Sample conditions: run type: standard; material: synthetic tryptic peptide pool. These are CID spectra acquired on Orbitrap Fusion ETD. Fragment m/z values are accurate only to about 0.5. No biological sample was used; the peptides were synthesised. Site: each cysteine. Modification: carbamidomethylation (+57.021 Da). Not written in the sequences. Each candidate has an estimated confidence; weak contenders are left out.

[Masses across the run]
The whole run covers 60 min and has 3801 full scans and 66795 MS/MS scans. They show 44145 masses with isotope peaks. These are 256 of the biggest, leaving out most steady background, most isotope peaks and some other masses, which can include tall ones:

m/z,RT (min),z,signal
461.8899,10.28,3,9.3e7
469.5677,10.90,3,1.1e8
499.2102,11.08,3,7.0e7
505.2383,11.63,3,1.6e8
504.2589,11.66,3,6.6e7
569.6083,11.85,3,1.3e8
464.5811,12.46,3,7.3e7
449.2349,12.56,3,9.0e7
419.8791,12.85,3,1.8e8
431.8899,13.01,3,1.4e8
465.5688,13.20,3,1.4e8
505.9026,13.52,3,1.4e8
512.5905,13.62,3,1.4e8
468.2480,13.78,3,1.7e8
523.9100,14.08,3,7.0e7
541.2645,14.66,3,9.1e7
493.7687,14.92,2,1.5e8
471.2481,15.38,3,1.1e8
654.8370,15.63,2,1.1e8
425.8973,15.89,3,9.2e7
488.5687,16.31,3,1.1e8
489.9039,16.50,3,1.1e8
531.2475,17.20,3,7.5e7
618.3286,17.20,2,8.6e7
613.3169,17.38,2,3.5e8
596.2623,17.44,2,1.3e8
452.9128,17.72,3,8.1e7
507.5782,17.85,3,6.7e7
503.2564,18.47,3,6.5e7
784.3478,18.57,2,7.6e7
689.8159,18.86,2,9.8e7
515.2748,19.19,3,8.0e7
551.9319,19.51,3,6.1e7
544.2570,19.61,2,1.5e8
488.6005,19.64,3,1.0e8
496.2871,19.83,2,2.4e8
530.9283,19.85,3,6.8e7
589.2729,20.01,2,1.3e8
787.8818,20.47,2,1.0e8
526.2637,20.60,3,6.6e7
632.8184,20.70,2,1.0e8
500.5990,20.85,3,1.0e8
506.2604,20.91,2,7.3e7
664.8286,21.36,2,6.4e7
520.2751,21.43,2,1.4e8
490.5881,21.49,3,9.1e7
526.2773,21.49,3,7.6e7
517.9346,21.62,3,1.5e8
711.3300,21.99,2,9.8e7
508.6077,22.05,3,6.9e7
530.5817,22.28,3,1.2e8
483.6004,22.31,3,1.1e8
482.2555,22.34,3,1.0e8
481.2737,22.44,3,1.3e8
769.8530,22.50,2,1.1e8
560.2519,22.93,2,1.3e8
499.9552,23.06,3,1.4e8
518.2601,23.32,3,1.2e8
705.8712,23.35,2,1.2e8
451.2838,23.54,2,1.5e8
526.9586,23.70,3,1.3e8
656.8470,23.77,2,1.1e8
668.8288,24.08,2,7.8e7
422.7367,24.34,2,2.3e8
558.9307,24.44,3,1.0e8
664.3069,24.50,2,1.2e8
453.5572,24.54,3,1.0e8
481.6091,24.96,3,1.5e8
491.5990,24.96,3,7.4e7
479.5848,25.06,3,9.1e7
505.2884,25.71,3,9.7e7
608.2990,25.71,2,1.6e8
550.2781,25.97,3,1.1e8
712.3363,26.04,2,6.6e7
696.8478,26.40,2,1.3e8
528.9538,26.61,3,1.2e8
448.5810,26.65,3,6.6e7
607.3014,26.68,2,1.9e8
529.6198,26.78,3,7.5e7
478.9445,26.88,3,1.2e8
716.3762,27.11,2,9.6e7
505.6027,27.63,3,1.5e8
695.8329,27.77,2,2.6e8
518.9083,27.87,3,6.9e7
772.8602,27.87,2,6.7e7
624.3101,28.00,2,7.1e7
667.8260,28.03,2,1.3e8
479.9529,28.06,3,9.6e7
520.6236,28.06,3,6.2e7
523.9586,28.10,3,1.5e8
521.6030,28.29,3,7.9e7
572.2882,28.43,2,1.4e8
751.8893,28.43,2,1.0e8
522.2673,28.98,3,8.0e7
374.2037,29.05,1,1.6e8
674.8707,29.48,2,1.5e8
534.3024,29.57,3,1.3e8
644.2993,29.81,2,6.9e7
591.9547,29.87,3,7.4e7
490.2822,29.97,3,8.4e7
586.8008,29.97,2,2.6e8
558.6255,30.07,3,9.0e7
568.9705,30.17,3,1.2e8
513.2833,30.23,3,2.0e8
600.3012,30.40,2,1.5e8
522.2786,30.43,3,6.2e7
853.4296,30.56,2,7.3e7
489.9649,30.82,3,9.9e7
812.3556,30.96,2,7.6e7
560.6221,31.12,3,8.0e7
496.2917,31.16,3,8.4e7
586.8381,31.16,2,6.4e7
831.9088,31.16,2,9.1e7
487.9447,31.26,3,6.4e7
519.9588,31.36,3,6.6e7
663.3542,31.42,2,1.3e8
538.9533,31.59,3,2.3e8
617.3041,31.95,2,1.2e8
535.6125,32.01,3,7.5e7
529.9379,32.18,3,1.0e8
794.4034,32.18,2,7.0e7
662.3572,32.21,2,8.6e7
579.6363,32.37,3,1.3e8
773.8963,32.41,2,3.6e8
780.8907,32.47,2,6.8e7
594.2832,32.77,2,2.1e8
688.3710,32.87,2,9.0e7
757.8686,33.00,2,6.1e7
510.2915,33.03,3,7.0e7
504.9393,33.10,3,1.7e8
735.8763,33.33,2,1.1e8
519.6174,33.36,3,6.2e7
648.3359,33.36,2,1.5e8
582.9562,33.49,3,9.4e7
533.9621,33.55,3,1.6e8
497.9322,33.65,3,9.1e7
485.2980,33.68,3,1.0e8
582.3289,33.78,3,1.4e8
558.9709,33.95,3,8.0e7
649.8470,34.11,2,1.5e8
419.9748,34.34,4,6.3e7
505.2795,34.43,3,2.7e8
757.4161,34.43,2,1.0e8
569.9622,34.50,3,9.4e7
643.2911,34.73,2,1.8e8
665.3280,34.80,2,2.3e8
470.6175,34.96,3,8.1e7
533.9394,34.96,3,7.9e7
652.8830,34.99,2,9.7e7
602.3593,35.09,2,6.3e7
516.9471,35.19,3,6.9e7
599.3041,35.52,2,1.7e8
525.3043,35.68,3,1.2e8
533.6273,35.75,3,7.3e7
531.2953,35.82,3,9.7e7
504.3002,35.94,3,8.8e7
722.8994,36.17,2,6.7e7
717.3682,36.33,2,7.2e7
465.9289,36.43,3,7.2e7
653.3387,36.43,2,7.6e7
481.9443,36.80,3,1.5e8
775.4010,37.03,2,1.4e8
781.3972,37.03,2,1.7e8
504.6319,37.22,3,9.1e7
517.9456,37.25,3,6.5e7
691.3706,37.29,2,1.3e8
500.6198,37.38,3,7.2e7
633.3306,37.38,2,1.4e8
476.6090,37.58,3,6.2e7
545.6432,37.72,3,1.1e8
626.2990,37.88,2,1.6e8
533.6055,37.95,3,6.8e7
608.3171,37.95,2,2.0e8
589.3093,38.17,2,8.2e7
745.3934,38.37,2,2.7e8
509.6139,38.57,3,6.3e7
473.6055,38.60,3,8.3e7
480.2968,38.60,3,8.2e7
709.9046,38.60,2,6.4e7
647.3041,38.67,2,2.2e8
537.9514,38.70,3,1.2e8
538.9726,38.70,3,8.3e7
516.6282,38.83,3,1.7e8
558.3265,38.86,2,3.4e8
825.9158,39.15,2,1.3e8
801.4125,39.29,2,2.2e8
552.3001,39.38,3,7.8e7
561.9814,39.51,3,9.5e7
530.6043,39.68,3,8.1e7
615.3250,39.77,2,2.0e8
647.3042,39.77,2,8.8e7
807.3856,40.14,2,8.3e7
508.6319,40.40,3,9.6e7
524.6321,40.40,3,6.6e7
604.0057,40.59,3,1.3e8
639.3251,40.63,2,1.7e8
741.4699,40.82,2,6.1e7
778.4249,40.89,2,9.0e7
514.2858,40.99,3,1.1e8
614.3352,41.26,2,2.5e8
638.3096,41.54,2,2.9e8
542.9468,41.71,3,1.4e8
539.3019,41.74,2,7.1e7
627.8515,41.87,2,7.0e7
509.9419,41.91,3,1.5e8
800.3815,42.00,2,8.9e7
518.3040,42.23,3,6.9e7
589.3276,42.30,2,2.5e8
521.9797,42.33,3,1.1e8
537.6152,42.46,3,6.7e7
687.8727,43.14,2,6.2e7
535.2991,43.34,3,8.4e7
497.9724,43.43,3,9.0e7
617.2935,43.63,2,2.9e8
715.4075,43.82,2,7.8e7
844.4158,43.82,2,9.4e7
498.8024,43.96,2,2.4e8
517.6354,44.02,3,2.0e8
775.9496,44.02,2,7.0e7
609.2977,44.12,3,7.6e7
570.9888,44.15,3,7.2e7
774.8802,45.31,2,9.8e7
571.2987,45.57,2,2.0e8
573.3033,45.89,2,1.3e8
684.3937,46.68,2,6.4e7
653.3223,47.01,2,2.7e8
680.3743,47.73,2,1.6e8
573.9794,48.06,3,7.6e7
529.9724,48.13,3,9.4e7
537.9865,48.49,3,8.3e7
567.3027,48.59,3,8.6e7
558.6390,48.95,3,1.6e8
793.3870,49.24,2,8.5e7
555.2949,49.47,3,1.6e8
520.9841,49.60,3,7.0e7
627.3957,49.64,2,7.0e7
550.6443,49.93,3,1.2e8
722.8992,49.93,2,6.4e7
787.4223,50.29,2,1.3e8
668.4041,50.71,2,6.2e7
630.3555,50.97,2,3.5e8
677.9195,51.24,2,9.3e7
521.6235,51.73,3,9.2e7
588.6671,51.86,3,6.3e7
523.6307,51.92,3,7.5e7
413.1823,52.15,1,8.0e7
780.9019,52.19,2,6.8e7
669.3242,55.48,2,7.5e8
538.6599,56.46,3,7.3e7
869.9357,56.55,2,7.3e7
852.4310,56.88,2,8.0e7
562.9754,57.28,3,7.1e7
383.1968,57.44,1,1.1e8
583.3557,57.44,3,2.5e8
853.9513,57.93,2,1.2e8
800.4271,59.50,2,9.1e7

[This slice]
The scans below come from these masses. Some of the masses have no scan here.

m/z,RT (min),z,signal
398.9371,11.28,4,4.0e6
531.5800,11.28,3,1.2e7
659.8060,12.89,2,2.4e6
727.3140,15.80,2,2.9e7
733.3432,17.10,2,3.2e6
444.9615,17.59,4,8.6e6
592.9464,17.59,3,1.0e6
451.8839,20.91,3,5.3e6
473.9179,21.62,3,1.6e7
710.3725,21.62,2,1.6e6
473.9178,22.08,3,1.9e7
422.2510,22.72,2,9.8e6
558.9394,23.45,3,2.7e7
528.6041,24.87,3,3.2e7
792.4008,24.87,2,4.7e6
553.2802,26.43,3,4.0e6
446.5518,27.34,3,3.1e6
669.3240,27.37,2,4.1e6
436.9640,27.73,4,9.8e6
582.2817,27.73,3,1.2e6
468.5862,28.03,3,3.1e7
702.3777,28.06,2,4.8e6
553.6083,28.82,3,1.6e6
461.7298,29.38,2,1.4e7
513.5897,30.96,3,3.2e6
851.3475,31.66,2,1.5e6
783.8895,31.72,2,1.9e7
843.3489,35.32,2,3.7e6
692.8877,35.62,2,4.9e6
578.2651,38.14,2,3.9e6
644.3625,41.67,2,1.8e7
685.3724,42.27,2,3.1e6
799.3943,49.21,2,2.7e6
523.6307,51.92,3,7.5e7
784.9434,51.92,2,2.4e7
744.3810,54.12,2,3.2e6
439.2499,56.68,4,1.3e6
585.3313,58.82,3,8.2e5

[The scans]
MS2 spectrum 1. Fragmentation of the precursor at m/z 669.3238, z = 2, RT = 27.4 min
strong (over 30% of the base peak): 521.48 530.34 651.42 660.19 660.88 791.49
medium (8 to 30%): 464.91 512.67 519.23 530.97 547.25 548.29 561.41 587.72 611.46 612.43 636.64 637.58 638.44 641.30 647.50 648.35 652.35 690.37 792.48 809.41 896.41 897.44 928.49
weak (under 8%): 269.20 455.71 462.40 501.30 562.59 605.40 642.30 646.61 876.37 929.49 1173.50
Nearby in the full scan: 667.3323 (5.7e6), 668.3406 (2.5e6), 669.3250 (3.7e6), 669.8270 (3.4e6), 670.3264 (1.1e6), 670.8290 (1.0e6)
Matched peaks: {"parent-H2O++": 660.19, "y9++": 530.34, "y9-H2O++": 521.48, "y7": 791.49, "y8++": 464.91, "y8": 928.49, "b4": 547.25, "y7 isotope": 792.48, "y6": 690.37, "y5": 561.41, "a4": 519.23, "y8-H2O++": 455.71, "y4": 462.40, "b10-H2O": 1173.50, "b7": 876.37, "y8 isotope": 929.49}
Ranked matches:
* YDMHTEVTTLK (very high, 99%)

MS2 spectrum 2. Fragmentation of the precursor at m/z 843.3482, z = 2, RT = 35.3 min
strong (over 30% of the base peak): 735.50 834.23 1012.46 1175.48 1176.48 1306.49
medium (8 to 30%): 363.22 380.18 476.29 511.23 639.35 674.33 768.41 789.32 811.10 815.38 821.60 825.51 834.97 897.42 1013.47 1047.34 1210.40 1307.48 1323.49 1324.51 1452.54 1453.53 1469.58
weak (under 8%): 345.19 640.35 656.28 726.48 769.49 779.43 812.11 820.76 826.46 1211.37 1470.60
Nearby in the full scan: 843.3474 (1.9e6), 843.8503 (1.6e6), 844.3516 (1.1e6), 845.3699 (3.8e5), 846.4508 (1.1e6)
Matched peaks: {"y9": 1175.48, "y8": 1012.46, "y11++": 735.50, "y9 isotope": 1176.48, "parent-H2O++": 834.23, "y10": 1306.49, "b3": 380.18, "y8 isotope": 1013.47, "y5": 639.35, "b5": 674.33, "y6": 768.41, "b10": 1323.49, "y7": 897.42, "y4": 476.29, "b11": 1452.54, "b9": 1210.40, "y10 isotope": 1307.48, "b8": 1047.34, "b4": 511.23, "y11": 1469.58, "y3": 363.22, "b6": 789.32, "b10 isotope": 1324.51, "b11 isotope": 1453.53, "b5-H2O": 656.28, "y3-H2O": 345.19, "y11 isotope": 1470.60, "y6 isotope": 769.49, "y5 isotope": 640.35, "y11-H2O++": 726.48, "b9 isotope": 1211.37}
Ranked matches:
* TDYMYDEEYLESK (very high, 99%)

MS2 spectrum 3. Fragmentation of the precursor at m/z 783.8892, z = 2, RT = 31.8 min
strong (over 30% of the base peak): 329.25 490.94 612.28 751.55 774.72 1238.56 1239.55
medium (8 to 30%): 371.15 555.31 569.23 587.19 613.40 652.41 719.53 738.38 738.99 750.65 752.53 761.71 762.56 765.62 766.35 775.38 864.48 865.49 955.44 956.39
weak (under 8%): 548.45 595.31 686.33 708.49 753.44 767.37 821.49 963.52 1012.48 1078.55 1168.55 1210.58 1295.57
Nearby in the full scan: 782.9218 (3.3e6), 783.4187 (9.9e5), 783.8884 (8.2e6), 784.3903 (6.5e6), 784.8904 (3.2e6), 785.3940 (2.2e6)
Matched peaks: {"y9++": 490.94, "b11": 1238.56, "y6": 612.28, "y3": 329.25, "parent-H2O++": 774.72, "b11 isotope": 1239.55, "b8": 955.44, "y8-NH3": 864.48, "b5": 587.19, "b5-H2O": 569.23, "b8 isotope": 956.39, "b3": 371.15, "y6 isotope": 613.40, "y5": 555.31, "y13-H2O++": 719.53, "y8-NH3 isotope": 865.49, "y9-NH3": 963.52, "b6": 686.33, "a11": 1210.58, "y6-NH3": 595.31, "b9": 1012.48, "y10-NH3": 1078.55, "b12": 1295.57, "y10++": 548.45}
Ranked matches:
* [Gln->pyro-Glu]-QVCTDVIRGPEGPR (very high, 99%)

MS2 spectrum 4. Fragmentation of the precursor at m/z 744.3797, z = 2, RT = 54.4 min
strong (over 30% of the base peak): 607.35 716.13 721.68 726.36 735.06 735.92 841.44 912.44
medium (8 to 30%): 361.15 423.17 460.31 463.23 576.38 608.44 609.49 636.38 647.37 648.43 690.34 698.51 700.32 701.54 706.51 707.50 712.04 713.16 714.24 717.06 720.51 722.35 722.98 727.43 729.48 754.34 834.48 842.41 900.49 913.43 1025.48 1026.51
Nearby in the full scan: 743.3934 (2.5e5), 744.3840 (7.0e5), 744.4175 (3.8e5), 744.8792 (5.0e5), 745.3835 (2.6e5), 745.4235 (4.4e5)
Matched peaks: {"parent-H2O++": 735.06, "y8": 912.44, "y7": 841.44, "y5": 607.35, "y9": 1025.48, "y6": 754.34, "y8 isotope": 913.43, "b6": 647.37, "b5": 576.38, "y5 isotope": 608.44, "y7 isotope": 842.41, "y4": 460.31, "b4": 463.23, "y3": 361.15, "y9 isotope": 1026.51}
Ranked matches:
* LDAYLASFFVDAR (very high, 99%)

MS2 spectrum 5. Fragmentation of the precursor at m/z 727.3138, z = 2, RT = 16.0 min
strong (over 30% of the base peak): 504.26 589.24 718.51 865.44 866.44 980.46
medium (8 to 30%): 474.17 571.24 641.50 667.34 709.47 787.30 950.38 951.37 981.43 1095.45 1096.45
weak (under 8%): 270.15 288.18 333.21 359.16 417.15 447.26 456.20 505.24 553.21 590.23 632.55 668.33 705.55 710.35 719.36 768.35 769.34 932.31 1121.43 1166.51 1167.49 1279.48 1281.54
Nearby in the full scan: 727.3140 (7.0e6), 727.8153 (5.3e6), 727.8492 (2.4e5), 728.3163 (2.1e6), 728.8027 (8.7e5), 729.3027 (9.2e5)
Matched peaks: {"y8": 865.44, "parent-H2O++": 718.51, "b6": 589.24, "y5": 504.26, "y8 isotope": 866.44, "y9": 980.46, "y10": 1095.45, "b9": 950.38, "y12++": 641.50, "y6": 667.34, "y9 isotope": 981.43, "b5": 474.17, "b6-H2O": 571.24, "y10 isotope": 1096.45, "b8": 787.30, "b9 isotope": 951.37, "b6 isotope": 590.23, "b9-H2O": 932.31, "b4": 359.16, "y5 isotope": 505.24, "y11": 1166.51, "b5-H2O": 456.20, "y3": 333.21, "b11": 1121.43, "y12": 1281.54, "y4": 447.26, "b3-H2O": 270.15, "b8-H2O": 769.34, "y7": 768.35, "b3": 288.18, "b13": 1279.48, "y11 isotope": 1167.49}
Ranked matches:
* ATDADDPTYGNSAR (very high, 99%)

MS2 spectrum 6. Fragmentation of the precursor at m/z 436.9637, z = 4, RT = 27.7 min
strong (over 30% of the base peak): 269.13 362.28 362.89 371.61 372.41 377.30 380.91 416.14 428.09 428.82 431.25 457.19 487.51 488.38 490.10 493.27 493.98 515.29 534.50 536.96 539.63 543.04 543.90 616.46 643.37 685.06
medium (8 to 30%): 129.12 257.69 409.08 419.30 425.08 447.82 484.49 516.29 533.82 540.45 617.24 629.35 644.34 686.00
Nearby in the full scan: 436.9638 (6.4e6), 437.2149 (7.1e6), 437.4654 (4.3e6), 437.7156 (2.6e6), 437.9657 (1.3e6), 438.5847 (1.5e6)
Matched peaks: {"b8++ or y12+++": 493.27, "b4": 515.29, "b11++": 685.06, "b11+++": 457.19, "b12+++": 490.10, "y3": 377.30, "b3": 416.14, "y13+++": 536.96, "b5": 643.37, "b2": 269.13, "b4 isotope": 516.29, "b13+++": 533.82, "y4++": 257.69, "y1-H2O": 129.12, "y5": 629.35}
Ranked matches:
* HMFVKQVDMDHVMK (very high, 99%)

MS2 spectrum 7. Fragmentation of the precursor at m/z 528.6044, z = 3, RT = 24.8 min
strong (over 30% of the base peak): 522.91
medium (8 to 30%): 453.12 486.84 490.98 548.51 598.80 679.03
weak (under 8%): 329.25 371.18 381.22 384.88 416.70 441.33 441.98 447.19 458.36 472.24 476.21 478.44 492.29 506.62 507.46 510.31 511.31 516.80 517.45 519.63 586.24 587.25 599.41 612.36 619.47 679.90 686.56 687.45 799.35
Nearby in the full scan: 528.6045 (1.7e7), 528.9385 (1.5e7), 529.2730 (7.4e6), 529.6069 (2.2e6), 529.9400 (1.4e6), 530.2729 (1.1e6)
Compared with scan 3, this peptide measures about 17.03 Da heavier. Shared peaks include scan 3's y3, y6, y9++ and y10++.
Matched peaks: {"parent-H2O+++": 522.91, "y12++": 679.03, "b8++": 486.84, "y9++": 490.98, "y12+++": 453.12, "y11++": 598.80, "y10++": 548.51, "y7++": 384.88, "b3-NH3": 371.18, "b5-H2O": 586.24, "y6": 612.36, "y3": 329.25}
Ranked matches:
* QVCTDVIRGPEGPR (very high, 99%)

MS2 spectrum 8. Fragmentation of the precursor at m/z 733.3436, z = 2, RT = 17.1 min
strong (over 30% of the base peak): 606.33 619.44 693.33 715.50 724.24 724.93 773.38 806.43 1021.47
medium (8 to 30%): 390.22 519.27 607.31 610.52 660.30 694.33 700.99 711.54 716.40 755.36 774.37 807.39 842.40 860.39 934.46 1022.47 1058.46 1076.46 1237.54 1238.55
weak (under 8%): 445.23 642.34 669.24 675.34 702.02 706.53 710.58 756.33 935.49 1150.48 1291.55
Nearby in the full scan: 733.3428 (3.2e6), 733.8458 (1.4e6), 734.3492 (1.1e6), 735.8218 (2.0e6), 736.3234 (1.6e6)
Matched peaks: {"y6": 693.33, "parent-H2O++": 724.24, "y7": 806.43, "y5": 606.33, "y11++": 619.44, "y9": 1021.47, "b7": 773.38, "y3": 390.22, "y6 isotope": 694.33, "y11": 1237.54, "y8": 934.46, "y4": 519.27, "y11-H2O++": 610.52, "b6": 660.30, "b10": 1076.46, "y7 isotope": 807.39, "b8-H2O": 842.40, "y9 isotope": 1022.47, "y5 isotope": 607.31, "b8": 860.39, "b7-H2O": 755.36, "b7 isotope": 774.37, "y11 isotope": 1238.55, "b10-H2O": 1058.46, "b6-H2O": 642.34, "y10": 1150.48, "b4": 445.23, "y8 isotope": 935.49, "y6-H2O": 675.34, "a12": 1291.55}
Ranked matches:
* VESESQLSSERSQ (very high, 99%)

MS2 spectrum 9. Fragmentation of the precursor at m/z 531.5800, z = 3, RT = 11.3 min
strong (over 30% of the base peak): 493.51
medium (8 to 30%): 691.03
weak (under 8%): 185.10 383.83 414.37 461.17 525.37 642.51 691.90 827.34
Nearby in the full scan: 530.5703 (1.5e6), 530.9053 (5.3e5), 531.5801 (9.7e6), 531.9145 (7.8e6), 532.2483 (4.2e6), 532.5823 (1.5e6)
Matched peaks: {"y13+++": 493.51, "y12++": 691.03, "y12+++": 461.17, "y6++": 414.37, "a2": 185.10, "y6": 827.34}
Ranked matches:
* DPPASRAAPEEHCR (low, 60%)
* other (low, 40%)

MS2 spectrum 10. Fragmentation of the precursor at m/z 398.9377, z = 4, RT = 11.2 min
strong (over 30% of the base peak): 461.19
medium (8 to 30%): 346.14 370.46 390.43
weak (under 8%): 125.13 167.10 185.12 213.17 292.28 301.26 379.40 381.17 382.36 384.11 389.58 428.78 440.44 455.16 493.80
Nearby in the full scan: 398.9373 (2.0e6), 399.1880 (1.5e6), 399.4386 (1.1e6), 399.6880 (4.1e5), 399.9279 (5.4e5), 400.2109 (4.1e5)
Matched peaks: {"y12+++": 461.19, "a2": 185.12, "b2": 213.17, "y11+++": 428.78, "b4": 381.17}
Ranked matches:
* DPPASRAAPEEHCR (high, 90%)

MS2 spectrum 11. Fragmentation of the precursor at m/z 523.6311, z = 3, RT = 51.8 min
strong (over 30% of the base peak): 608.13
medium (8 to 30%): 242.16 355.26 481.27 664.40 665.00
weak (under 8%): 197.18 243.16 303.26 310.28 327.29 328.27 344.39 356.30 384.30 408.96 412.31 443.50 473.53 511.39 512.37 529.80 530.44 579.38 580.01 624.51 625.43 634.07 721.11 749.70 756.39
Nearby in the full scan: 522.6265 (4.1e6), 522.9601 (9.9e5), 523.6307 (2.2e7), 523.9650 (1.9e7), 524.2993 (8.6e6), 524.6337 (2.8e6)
Matched peaks: {"y10++": 608.13, "y11++": 664.40, "y12+++": 481.27, "b3": 242.16, "b4": 355.26, "a4": 327.29, "y9++": 579.38, "y7++": 473.53, "y8++": 529.80, "y12++": 721.11, "y2": 303.26, "y13++": 749.70, "b12++": 634.07, "b6": 511.39, "b7": 624.51, "b5": 412.31, "b4 isotope": 356.30, "b7 isotope": 625.43, "b6 isotope": 512.37}
Ranked matches:
* AGLLGVLEELRDQR (very high, 99%)

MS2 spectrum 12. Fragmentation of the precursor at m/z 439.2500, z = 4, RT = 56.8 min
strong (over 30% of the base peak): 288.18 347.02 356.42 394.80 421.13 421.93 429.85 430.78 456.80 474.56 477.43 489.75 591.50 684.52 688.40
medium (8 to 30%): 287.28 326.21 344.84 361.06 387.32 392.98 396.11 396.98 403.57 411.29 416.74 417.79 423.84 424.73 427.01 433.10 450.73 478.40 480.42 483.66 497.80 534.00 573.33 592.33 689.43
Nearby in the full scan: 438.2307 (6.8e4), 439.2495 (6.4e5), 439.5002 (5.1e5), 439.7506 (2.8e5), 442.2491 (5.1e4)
Matched peaks: {"b8++": 477.43, "b9+++": 356.42, "y5": 688.40, "y2": 288.18, "b11+++": 456.80, "b10++": 591.50, "b11++": 684.52, "b10+++ or b7-H2O++": 394.80, "b12+++": 489.75, "b9++": 534.00, "y3": 387.32, "y5 isotope": 689.43, "y5++": 344.84, "y4": 573.33}
Ranked matches:
* DKHLALQFIDWVLR (high, 90%)

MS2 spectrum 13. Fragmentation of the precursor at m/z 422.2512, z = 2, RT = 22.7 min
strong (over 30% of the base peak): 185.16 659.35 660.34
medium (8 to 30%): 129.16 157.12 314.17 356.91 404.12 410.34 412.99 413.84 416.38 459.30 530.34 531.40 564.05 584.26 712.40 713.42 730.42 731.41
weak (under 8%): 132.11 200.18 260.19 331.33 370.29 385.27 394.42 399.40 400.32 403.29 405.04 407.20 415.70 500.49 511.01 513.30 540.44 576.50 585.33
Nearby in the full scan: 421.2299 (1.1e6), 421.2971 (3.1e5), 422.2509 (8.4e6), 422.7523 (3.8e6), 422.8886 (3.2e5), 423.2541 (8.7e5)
Matched peaks: {"y6": 659.35, "y6 isotope": 660.34, "b2": 185.16, "y7": 730.42, "b7++ or y7-H2O++": 356.91, "b7": 712.40, "y5": 530.34, "b6": 584.26, "a2": 157.12, "y7 isotope": 731.41, "b3": 314.17, "y5 isotope": 531.40, "y4": 459.30, "y3": 331.33, "b4": 385.27, "y1": 132.11, "b6 isotope": 585.33, "y2": 260.19}
Ranked matches:
* IAEAQAKL (very high, 99%)

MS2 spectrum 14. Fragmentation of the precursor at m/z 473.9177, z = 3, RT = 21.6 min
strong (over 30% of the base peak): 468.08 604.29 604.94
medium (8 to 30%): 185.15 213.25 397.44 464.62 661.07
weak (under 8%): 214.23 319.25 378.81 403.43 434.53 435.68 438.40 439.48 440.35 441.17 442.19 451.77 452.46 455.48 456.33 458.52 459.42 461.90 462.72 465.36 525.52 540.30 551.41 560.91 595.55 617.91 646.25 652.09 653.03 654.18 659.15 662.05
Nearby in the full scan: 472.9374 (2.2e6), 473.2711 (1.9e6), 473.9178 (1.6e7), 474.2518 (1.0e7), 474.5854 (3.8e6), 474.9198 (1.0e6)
Matched peaks: {"y12++": 604.29, "parent-H2O+++": 468.08, "b2": 213.25, "y13++": 661.07, "a2": 185.15, "y12-H2O+++": 397.44, "y11++": 560.91, "y10++": 525.52, "y9++": 451.77}
Ranked matches:
* VLSAM[Oxidation]IRGAADGSR (very high, 99%)

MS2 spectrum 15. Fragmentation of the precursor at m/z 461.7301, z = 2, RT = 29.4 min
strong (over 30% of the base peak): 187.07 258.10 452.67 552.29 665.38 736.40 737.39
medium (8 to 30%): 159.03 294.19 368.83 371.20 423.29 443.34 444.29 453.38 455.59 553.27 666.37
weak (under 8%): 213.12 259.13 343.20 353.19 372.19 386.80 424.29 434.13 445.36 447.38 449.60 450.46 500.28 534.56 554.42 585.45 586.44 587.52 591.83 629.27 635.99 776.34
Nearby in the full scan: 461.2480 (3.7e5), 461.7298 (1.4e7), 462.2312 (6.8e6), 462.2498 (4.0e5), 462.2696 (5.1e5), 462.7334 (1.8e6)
Matched peaks: {"y6": 736.40, "y5": 665.38, "y4": 552.29, "b3": 258.10, "y6 isotope": 737.39, "b2": 187.07, "parent-H2O++": 452.67, "y5 isotope": 666.37, "b4": 371.20, "a2": 159.03, "y4 isotope": 553.27, "y3": 423.29, "y6++": 368.83, "y2": 294.19, "b6": 629.27, "b5": 500.28, "b7": 776.34, "a4": 343.20, "b4 isotope": 372.19, "b4-H2O": 353.19}
Ranked matches:
* DAALEEFK (very high, 99%)

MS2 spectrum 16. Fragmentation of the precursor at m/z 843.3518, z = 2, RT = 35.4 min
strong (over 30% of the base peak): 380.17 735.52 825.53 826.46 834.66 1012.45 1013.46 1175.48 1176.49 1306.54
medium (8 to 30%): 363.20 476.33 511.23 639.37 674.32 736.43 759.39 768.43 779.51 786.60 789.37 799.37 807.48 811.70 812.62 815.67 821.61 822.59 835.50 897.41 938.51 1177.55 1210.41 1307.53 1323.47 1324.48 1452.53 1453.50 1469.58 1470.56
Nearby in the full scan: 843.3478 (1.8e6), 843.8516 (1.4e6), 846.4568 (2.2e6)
Same precursor as scan 2 and at about the same time. The peaks in common include scan 2's y5, y6, y7, y8, y9, y10, y11 and y11++.
Matched peaks: {"y9": 1175.48, "y8": 1012.45, "y9 isotope": 1176.49, "parent-H2O++": 834.66, "y11++": 735.52, "y10": 1306.54, "y8 isotope": 1013.46, "b3": 380.17, "y5": 639.37, "y10 isotope": 1307.53, "b5": 674.32, "y7": 897.41, "y6": 768.43, "b10": 1323.47, "b4": 511.23, "b11": 1452.53, "y4": 476.33, "y11": 1469.58, "b6": 789.37, "b9": 1210.41, "b10 isotope": 1324.48, "y3": 363.20, "b11 isotope": 1453.50, "y11 isotope": 1470.56}
Ranked matches:
* TDYMYDEEYLESK (very high, 99%)

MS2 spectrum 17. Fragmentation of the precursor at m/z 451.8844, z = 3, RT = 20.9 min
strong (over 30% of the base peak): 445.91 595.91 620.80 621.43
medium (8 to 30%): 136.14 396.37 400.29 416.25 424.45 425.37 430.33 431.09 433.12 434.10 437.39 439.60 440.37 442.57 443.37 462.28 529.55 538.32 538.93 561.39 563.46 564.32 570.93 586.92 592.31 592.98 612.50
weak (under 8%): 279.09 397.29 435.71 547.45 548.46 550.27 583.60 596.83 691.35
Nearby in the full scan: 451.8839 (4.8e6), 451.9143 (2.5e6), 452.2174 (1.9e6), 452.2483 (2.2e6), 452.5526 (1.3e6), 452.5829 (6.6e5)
Compared with scan 1, the neutral mass is about 16.00 Da heavier. Recurring here: scan 1's y4 and y5. Shifted by that mass, divided by the ion's charge: that scan's y9++ to 538.32.
Matched peaks: {"parent-H2O+++": 445.91, "y10++": 595.91, "y9++": 538.32, "y5": 561.39, "y4": 462.28, "Imm-Y": 136.14, "y7++": 396.37, "b2": 279.09}
Ranked matches:
* YDM[Oxidation]HTEVTTLK (very high, 98%)

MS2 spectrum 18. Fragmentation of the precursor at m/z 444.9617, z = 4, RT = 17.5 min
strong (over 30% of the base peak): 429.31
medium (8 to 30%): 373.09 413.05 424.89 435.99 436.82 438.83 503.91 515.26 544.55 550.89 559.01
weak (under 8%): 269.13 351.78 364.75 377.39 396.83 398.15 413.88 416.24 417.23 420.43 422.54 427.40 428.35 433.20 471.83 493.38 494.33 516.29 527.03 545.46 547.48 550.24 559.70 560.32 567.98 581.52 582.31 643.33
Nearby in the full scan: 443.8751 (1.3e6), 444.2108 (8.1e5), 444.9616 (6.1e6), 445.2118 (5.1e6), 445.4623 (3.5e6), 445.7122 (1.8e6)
Relative to scan 6, this peptide measures about 31.99 Da heavier. Shared peaks include scan 6's b2, b3, b4 and b5. Moved by the same mass, divided by the ion's charge: that scan's b13+++ to 544.55.
Matched peaks: {"b7++": 435.99, "y8++ or y12+++": 503.91, "b4": 515.26, "b13+++": 544.55, "b3": 416.24, "b5": 643.33, "b2": 269.13, "b4 isotope": 516.29}
Ranked matches:
* HMFVKQVDM[Oxidation]DHVM[Oxidation]K (very high, 98%)

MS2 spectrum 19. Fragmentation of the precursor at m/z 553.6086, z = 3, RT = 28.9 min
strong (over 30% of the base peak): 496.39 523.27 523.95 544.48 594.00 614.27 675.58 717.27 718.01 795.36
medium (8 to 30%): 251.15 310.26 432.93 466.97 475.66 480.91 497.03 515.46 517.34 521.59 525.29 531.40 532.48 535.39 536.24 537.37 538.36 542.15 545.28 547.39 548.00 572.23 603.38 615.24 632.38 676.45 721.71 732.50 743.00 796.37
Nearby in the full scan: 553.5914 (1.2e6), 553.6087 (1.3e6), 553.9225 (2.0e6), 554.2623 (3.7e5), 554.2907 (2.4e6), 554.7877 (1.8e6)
Matched peaks: {"y11++": 675.58, "y12+++": 496.39, "y10++": 594.00, "y9++": 537.37, "y8++": 480.91, "parent-H2O+++": 548.00, "b13++": 743.00, "b3": 310.26}
Ranked matches:
* N[Deamidated]GHYIIPQMADRSR (moderate, 65%)
* other (very low, 35%)

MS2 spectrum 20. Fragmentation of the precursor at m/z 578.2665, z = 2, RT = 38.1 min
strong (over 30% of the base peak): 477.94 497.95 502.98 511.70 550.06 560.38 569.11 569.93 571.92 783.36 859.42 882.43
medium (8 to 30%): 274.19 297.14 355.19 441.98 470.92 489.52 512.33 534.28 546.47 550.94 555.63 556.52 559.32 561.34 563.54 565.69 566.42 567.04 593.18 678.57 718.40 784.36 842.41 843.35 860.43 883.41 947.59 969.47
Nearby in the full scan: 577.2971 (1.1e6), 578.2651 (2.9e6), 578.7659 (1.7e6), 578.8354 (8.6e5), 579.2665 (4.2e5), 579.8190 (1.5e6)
Matched peaks: {"parent-H2O++": 569.11, "y7": 882.43, "b8++": 511.70, "y6": 783.36, "b7": 859.42, "b7-NH3": 842.41, "y2": 297.14, "y7 isotope": 883.41, "y6 isotope": 784.36, "b7 isotope": 860.43, "b2": 274.19, "y8": 969.47, "b3-H2O": 355.19, "b7-NH3 isotope": 843.35, "y7++": 441.98}
Ranked matches:
* WSVGRSWYD (very high, 99%)

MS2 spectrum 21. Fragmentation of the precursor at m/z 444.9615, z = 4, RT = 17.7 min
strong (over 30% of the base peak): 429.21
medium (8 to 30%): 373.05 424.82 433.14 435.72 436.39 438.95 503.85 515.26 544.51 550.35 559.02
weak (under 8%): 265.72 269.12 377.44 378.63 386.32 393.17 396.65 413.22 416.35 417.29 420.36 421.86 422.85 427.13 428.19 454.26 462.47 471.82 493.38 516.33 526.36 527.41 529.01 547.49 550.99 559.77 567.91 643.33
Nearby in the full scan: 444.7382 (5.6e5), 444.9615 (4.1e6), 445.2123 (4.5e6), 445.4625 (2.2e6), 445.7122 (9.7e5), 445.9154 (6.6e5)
The same precursor as scan 18 and at about the same time. Recurring here: that scan's b2, b4, b5, b7++ and b13+++.
Matched peaks: {"y8++ or y12+++": 503.85, "b13+++": 544.51, "b4": 515.26, "b7++": 435.72, "b5": 643.33, "b4 isotope": 516.33, "y3": 393.17, "b2": 269.12}
Ranked matches:
* HMFVKQVDM[Oxidation]DHVM[Oxidation]K (very high, 99%)

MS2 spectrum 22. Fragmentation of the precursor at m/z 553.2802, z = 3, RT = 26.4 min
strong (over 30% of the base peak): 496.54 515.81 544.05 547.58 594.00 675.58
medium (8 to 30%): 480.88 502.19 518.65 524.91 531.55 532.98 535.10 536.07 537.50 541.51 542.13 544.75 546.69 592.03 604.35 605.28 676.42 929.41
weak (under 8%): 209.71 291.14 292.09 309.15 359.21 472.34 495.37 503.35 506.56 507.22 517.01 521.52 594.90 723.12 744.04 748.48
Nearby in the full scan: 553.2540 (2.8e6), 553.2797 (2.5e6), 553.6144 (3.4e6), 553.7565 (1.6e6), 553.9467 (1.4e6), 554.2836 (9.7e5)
Matched peaks: {"y12+++": 496.54, "y11++": 675.58, "parent-H2O+++": 547.58, "y10++": 594.00, "y5": 604.35, "y9++": 537.50, "y5 isotope": 605.28, "y8++": 480.88, "y12++": 744.04, "b3-H2O": 291.14, "b13+++": 495.37, "b3": 309.15, "y3++": 209.71}
Ranked matches:
* NGHYIIPQMADRSR (very high, 98%)

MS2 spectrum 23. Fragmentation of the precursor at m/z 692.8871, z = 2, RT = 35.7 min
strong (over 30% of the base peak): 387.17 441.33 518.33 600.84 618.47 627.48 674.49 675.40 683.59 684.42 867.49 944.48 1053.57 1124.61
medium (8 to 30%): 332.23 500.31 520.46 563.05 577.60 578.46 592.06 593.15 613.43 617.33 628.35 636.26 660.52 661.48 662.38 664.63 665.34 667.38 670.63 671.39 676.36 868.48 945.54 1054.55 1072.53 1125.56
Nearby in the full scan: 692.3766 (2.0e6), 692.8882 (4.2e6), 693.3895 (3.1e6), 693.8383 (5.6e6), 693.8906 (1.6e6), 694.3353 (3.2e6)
Matched peaks: {"parent-H2O++": 683.59, "b8": 867.49, "b12++ or y12-H2O++": 627.48, "b10": 1053.57, "y5": 518.33, "y9": 944.48, "y11++": 600.84, "b4": 441.33, "b11": 1124.61, "b8 isotope": 868.48, "b11 isotope": 1125.56, "y10": 1072.53, "y6": 617.33, "b6": 667.38, "y3": 332.23, "y9 isotope": 945.54, "y5-H2O": 500.31, "y12++": 636.26, "b5-H2O": 520.46, "b11++": 563.05}
Ranked matches:
* LAKQPETVSVAEL (very high, 99%)

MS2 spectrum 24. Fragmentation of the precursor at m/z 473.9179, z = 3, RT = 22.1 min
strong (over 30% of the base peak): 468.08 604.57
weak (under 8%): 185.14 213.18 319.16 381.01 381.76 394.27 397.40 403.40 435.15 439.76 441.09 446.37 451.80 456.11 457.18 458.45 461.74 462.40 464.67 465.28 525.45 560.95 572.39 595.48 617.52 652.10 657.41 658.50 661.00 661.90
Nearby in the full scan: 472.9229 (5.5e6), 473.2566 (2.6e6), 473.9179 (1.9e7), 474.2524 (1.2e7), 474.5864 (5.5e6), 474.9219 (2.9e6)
Same precursor as scan 14 and at about the same time. The peaks in common include scan 14's b2, y11++, y12++ and y13++.
Matched peaks: {"y12++": 604.57, "parent-H2O+++": 468.08, "b2": 213.18, "a2": 185.14, "y13++": 661.00, "y11++": 560.95, "y12-H2O++": 595.48}
Ranked matches:
* VLSAM[Oxidation]IRGAADGSR (very high, 99%)

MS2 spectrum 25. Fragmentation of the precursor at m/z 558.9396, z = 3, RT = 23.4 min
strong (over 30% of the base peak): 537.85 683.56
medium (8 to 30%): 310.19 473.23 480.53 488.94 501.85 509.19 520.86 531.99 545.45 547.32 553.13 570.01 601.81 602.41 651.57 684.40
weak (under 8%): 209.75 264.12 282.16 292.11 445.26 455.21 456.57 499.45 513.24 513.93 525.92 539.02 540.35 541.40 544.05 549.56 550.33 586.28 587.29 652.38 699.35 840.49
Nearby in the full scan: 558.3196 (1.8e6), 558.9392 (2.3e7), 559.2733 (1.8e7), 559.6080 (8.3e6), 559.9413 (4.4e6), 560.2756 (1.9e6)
Compared with scan 22, this peptide measures about 16.98 Da heavier. The peaks in common include scan 22's y3++. Moved by the same mass, divided by the ion's charge: scan 22's y8++ to 488.94, y12+++ to 501.85.
Matched peaks: {"y11++": 683.56, "y13+++": 520.86, "y10++": 601.81, "y12+++": 501.85, "parent-H2O+++": 553.13, "y9++": 545.45, "y8++": 488.94, "b4": 473.23, "b3": 310.19, "b6": 699.35, "y3++": 209.75, "a4": 445.26, "a3": 282.16, "b3-H2O": 292.11, "b4-H2O": 455.21}
Ranked matches:
* N[Deamidated]GHYIIPQM[Oxidation]ADRSR (high, 85%)
* other (very low, 15%)

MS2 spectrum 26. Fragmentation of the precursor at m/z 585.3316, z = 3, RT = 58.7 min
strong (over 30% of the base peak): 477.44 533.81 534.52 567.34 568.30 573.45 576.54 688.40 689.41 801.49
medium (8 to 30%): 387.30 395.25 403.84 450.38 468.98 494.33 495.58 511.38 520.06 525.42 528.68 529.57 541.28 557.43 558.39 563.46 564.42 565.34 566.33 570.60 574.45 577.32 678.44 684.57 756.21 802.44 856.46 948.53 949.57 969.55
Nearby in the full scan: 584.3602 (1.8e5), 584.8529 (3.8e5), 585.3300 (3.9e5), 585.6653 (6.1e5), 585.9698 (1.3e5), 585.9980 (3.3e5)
Same neutral mass as scan 12, in a different charge state, but 2 min later. The peaks in common include scan 12's b8++, b9++, b11++, y3, y4 and y5.
Matched peaks: {"y5": 688.40, "y4": 573.45, "b9++": 533.81, "b8++": 477.44, "y5 isotope": 689.41, "y6": 801.49, "y7": 948.53, "y4 isotope": 574.45, "y3": 387.30, "y6 isotope": 802.44, "b6": 678.44, "y7 isotope": 949.57, "y12++": 756.21, "b11++": 684.57, "b4": 494.33, "b7++": 403.84}
Ranked matches:
* DKHLALQFIDWVLR (very high, 99%)

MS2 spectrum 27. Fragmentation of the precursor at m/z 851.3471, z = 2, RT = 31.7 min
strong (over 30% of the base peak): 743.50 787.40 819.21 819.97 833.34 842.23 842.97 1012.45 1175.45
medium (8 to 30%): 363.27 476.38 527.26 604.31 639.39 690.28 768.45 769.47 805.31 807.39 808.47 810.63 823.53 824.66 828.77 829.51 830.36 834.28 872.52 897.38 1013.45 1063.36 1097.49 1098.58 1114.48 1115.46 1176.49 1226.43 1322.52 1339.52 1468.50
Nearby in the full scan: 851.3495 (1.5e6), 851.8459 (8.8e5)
Against scan 16, the neutral mass is about 15.99 Da heavier. Recurring here: scan 16's y3, y4, y5, y6, y7, y8 and y9. Shifted by that mass: that scan's b4 to 527.26, b5 to 690.28, b6 to 805.31, b9 to 1226.43, b10 to 1339.52.
Matched peaks: {"parent-H2O++": 842.23, "y11++": 743.50, "y9": 1175.45, "y8": 1012.45, "b6-H2O": 787.40, "y9 isotope": 1176.49, "y5": 639.39, "y10": 1322.52, "b10": 1339.52, "y6": 768.45, "b4": 527.26, "y4": 476.38, "y7": 897.38, "b11": 1468.50, "b5": 690.28, "y8 isotope": 1013.45, "b6": 805.31, "y3": 363.27, "b9": 1226.43, "y6 isotope": 769.47, "b8": 1063.36}
Ranked matches:
* TDYM[Oxidation]YDEEYLESK (very high, 99%)

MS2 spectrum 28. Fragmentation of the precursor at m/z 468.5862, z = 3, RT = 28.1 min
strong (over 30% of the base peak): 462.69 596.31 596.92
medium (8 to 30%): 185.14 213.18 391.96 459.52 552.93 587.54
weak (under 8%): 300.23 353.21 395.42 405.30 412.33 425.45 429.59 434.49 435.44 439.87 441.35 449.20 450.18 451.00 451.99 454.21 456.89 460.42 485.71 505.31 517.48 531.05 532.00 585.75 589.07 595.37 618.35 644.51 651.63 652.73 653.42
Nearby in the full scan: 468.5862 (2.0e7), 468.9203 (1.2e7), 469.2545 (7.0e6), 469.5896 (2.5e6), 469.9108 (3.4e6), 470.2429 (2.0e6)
Relative to scan 14, this peptide measures about 15.99 Da lighter. The peaks in common include scan 14's b2. Moved by the same mass, divided by the ion's charge: scan 14's y11++ to 552.93, y12++ to 596.31.
Matched peaks: {"y12++": 596.31, "parent-H2O+++": 462.69, "b2": 213.18, "y12-H2O+++": 391.96, "a2": 185.14, "y12-H2O++ or a6": 587.54, "y11++": 552.93, "y5": 505.31, "b3": 300.23, "b4-H2O": 353.21}
Ranked matches:
* VLSAMIRGAADGSR (very high, 99%)

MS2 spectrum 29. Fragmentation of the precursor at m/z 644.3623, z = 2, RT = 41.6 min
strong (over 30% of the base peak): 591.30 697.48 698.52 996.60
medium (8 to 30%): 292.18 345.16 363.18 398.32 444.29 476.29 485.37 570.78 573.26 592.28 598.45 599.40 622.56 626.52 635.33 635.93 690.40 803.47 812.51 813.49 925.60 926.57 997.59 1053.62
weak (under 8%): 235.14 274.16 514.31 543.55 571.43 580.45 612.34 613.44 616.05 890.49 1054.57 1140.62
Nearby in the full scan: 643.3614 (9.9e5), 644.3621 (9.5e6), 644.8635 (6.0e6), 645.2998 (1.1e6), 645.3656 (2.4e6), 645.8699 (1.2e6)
Matched peaks: {"b7": 697.48, "y6": 591.30, "b10": 996.60, "b7 isotope": 698.52, "parent-H2O++": 635.33, "b9": 925.60, "b6": 598.45, "b8": 812.51, "y7": 690.40, "b10 isotope": 997.59, "y6 isotope": 592.28, "b11": 1053.62, "y5": 476.29, "y6-H2O": 573.26, "y4": 363.18, "b5": 485.37, "y8": 803.47, "b9 isotope": 926.57, "y3": 292.18, "b6 isotope": 599.40, "b4": 398.32, "y4-H2O": 345.16, "b8 isotope": 813.49, "y9": 890.49, "b11 isotope": 1054.57, "b12": 1140.62, "y2": 235.14, "y3-H2O": 274.16, "b6-H2O": 580.45}
Ranked matches:
* VGKLSLVDLAGSE (very high, 99%)

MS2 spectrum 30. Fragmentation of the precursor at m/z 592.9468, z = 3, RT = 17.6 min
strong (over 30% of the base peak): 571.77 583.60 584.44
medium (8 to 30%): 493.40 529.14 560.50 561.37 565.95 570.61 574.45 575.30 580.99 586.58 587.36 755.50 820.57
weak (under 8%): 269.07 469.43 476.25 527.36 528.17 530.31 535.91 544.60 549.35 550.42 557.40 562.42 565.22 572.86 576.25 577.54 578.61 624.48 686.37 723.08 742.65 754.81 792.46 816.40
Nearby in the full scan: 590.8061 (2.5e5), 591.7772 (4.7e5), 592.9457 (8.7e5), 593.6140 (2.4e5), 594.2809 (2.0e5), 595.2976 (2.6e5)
Matched peaks: {"y13++": 820.57, "b8++": 493.40, "y12++": 754.81, "y6": 792.46, "b10++": 624.48, "b2": 269.07}
Ranked matches:
* HMFVKQVDM[Oxidation]DHVM[Oxidation]K (high, 90%)

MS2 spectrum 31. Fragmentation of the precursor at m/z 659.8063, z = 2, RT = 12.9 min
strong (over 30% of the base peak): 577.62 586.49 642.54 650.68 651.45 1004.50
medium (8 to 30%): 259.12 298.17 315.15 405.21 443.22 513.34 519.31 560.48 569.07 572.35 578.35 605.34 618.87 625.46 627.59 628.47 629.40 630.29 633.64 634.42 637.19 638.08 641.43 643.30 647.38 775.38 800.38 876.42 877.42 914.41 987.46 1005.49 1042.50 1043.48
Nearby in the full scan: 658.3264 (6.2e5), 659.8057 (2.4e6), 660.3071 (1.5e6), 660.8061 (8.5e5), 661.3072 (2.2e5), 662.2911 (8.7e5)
Matched peaks: {"b9++": 586.49, "parent-H2O++": 650.68, "y8": 1004.50, "y7": 876.42, "b2": 315.15, "y8-NH3": 987.46, "y8 isotope": 1005.49, "b8": 1042.50, "b2-NH3": 298.17, "y4": 519.31, "y5": 647.38, "y3": 405.21, "b3": 443.22, "y7 isotope": 877.42, "y2-H2O": 259.12, "b8 isotope": 1043.48, "b7": 914.41, "b6": 800.38, "y6": 775.38}
Ranked matches:
* WQQTQQNKEE (very high, 99%)

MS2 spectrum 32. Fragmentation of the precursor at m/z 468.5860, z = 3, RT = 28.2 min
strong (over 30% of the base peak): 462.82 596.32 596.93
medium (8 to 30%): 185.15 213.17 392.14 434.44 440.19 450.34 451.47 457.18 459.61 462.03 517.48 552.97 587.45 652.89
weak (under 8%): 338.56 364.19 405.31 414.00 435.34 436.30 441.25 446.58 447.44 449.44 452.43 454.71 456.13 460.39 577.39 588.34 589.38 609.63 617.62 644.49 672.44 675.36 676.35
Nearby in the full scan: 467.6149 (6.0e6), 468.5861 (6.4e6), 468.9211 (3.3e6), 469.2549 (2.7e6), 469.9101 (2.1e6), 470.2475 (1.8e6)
Same precursor as scan 28 and at about the same time. The peaks in common include that scan's b2, y11++ and y12++.
Matched peaks: {"y12++": 596.32, "parent-H2O+++": 462.82, "b9++": 450.34, "b2": 213.17, "a2": 185.15, "y13++": 652.89, "y12-H2O++ or a6": 587.45, "y10++": 517.48, "y11++": 552.97, "y4": 434.44}
Ranked matches:
* VLSAMIRGAADGSR (very high, 99%)

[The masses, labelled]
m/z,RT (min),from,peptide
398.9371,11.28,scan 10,DPPASRAAPEEHCR
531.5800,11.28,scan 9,DPPASRAAPEEHCR (uncertain)
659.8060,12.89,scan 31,WQQTQQNKEE
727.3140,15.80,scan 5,ATDADDPTYGNSAR
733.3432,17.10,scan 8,VESESQLSSERSQ
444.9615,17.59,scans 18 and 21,HMFVKQVDM[Oxidation]DHVM[Oxidation]K
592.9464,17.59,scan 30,HMFVKQVDM[Oxidation]DHVM[Oxidation]K
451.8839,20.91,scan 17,YDM[Oxidation]HTEVTTLK
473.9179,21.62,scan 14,VLSAM[Oxidation]IRGAADGSR
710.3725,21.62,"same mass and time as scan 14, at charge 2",VLSAM[Oxidation]IRGAADGSR
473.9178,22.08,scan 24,VLSAM[Oxidation]IRGAADGSR
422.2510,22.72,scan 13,IAEAQAKL
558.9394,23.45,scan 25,N[Deamidated]GHYIIPQM[Oxidation]ADRSR
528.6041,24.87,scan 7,QVCTDVIRGPEGPR
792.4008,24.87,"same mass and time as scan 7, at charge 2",QVCTDVIRGPEGPR
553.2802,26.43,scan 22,NGHYIIPQMADRSR
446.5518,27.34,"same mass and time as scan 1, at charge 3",YDMHTEVTTLK
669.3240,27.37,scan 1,YDMHTEVTTLK
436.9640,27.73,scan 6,HMFVKQVDMDHVMK
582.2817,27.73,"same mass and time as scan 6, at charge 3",HMFVKQVDMDHVMK
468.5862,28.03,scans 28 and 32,VLSAMIRGAADGSR
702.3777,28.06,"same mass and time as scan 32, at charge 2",VLSAMIRGAADGSR
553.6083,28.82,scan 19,N[Deamidated]GHYIIPQMADRSR (uncertain)
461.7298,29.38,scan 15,DAALEEFK
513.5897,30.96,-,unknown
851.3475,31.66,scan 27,TDYM[Oxidation]YDEEYLESK
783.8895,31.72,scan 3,[Gln->pyro-Glu]-QVCTDVIRGPEGPR
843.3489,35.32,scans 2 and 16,TDYMYDEEYLESK
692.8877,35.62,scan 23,LAKQPETVSVAEL
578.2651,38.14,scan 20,WSVGRSWYD
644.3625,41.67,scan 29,VGKLSLVDLAGSE
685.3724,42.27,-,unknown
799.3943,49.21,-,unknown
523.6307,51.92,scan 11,AGLLGVLEELRDQR
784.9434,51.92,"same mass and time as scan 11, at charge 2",AGLLGVLEELRDQR
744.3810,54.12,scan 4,LDAYLASFFVDAR
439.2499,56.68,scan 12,DKHLALQFIDWVLR
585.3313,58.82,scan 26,DKHLALQFIDWVLR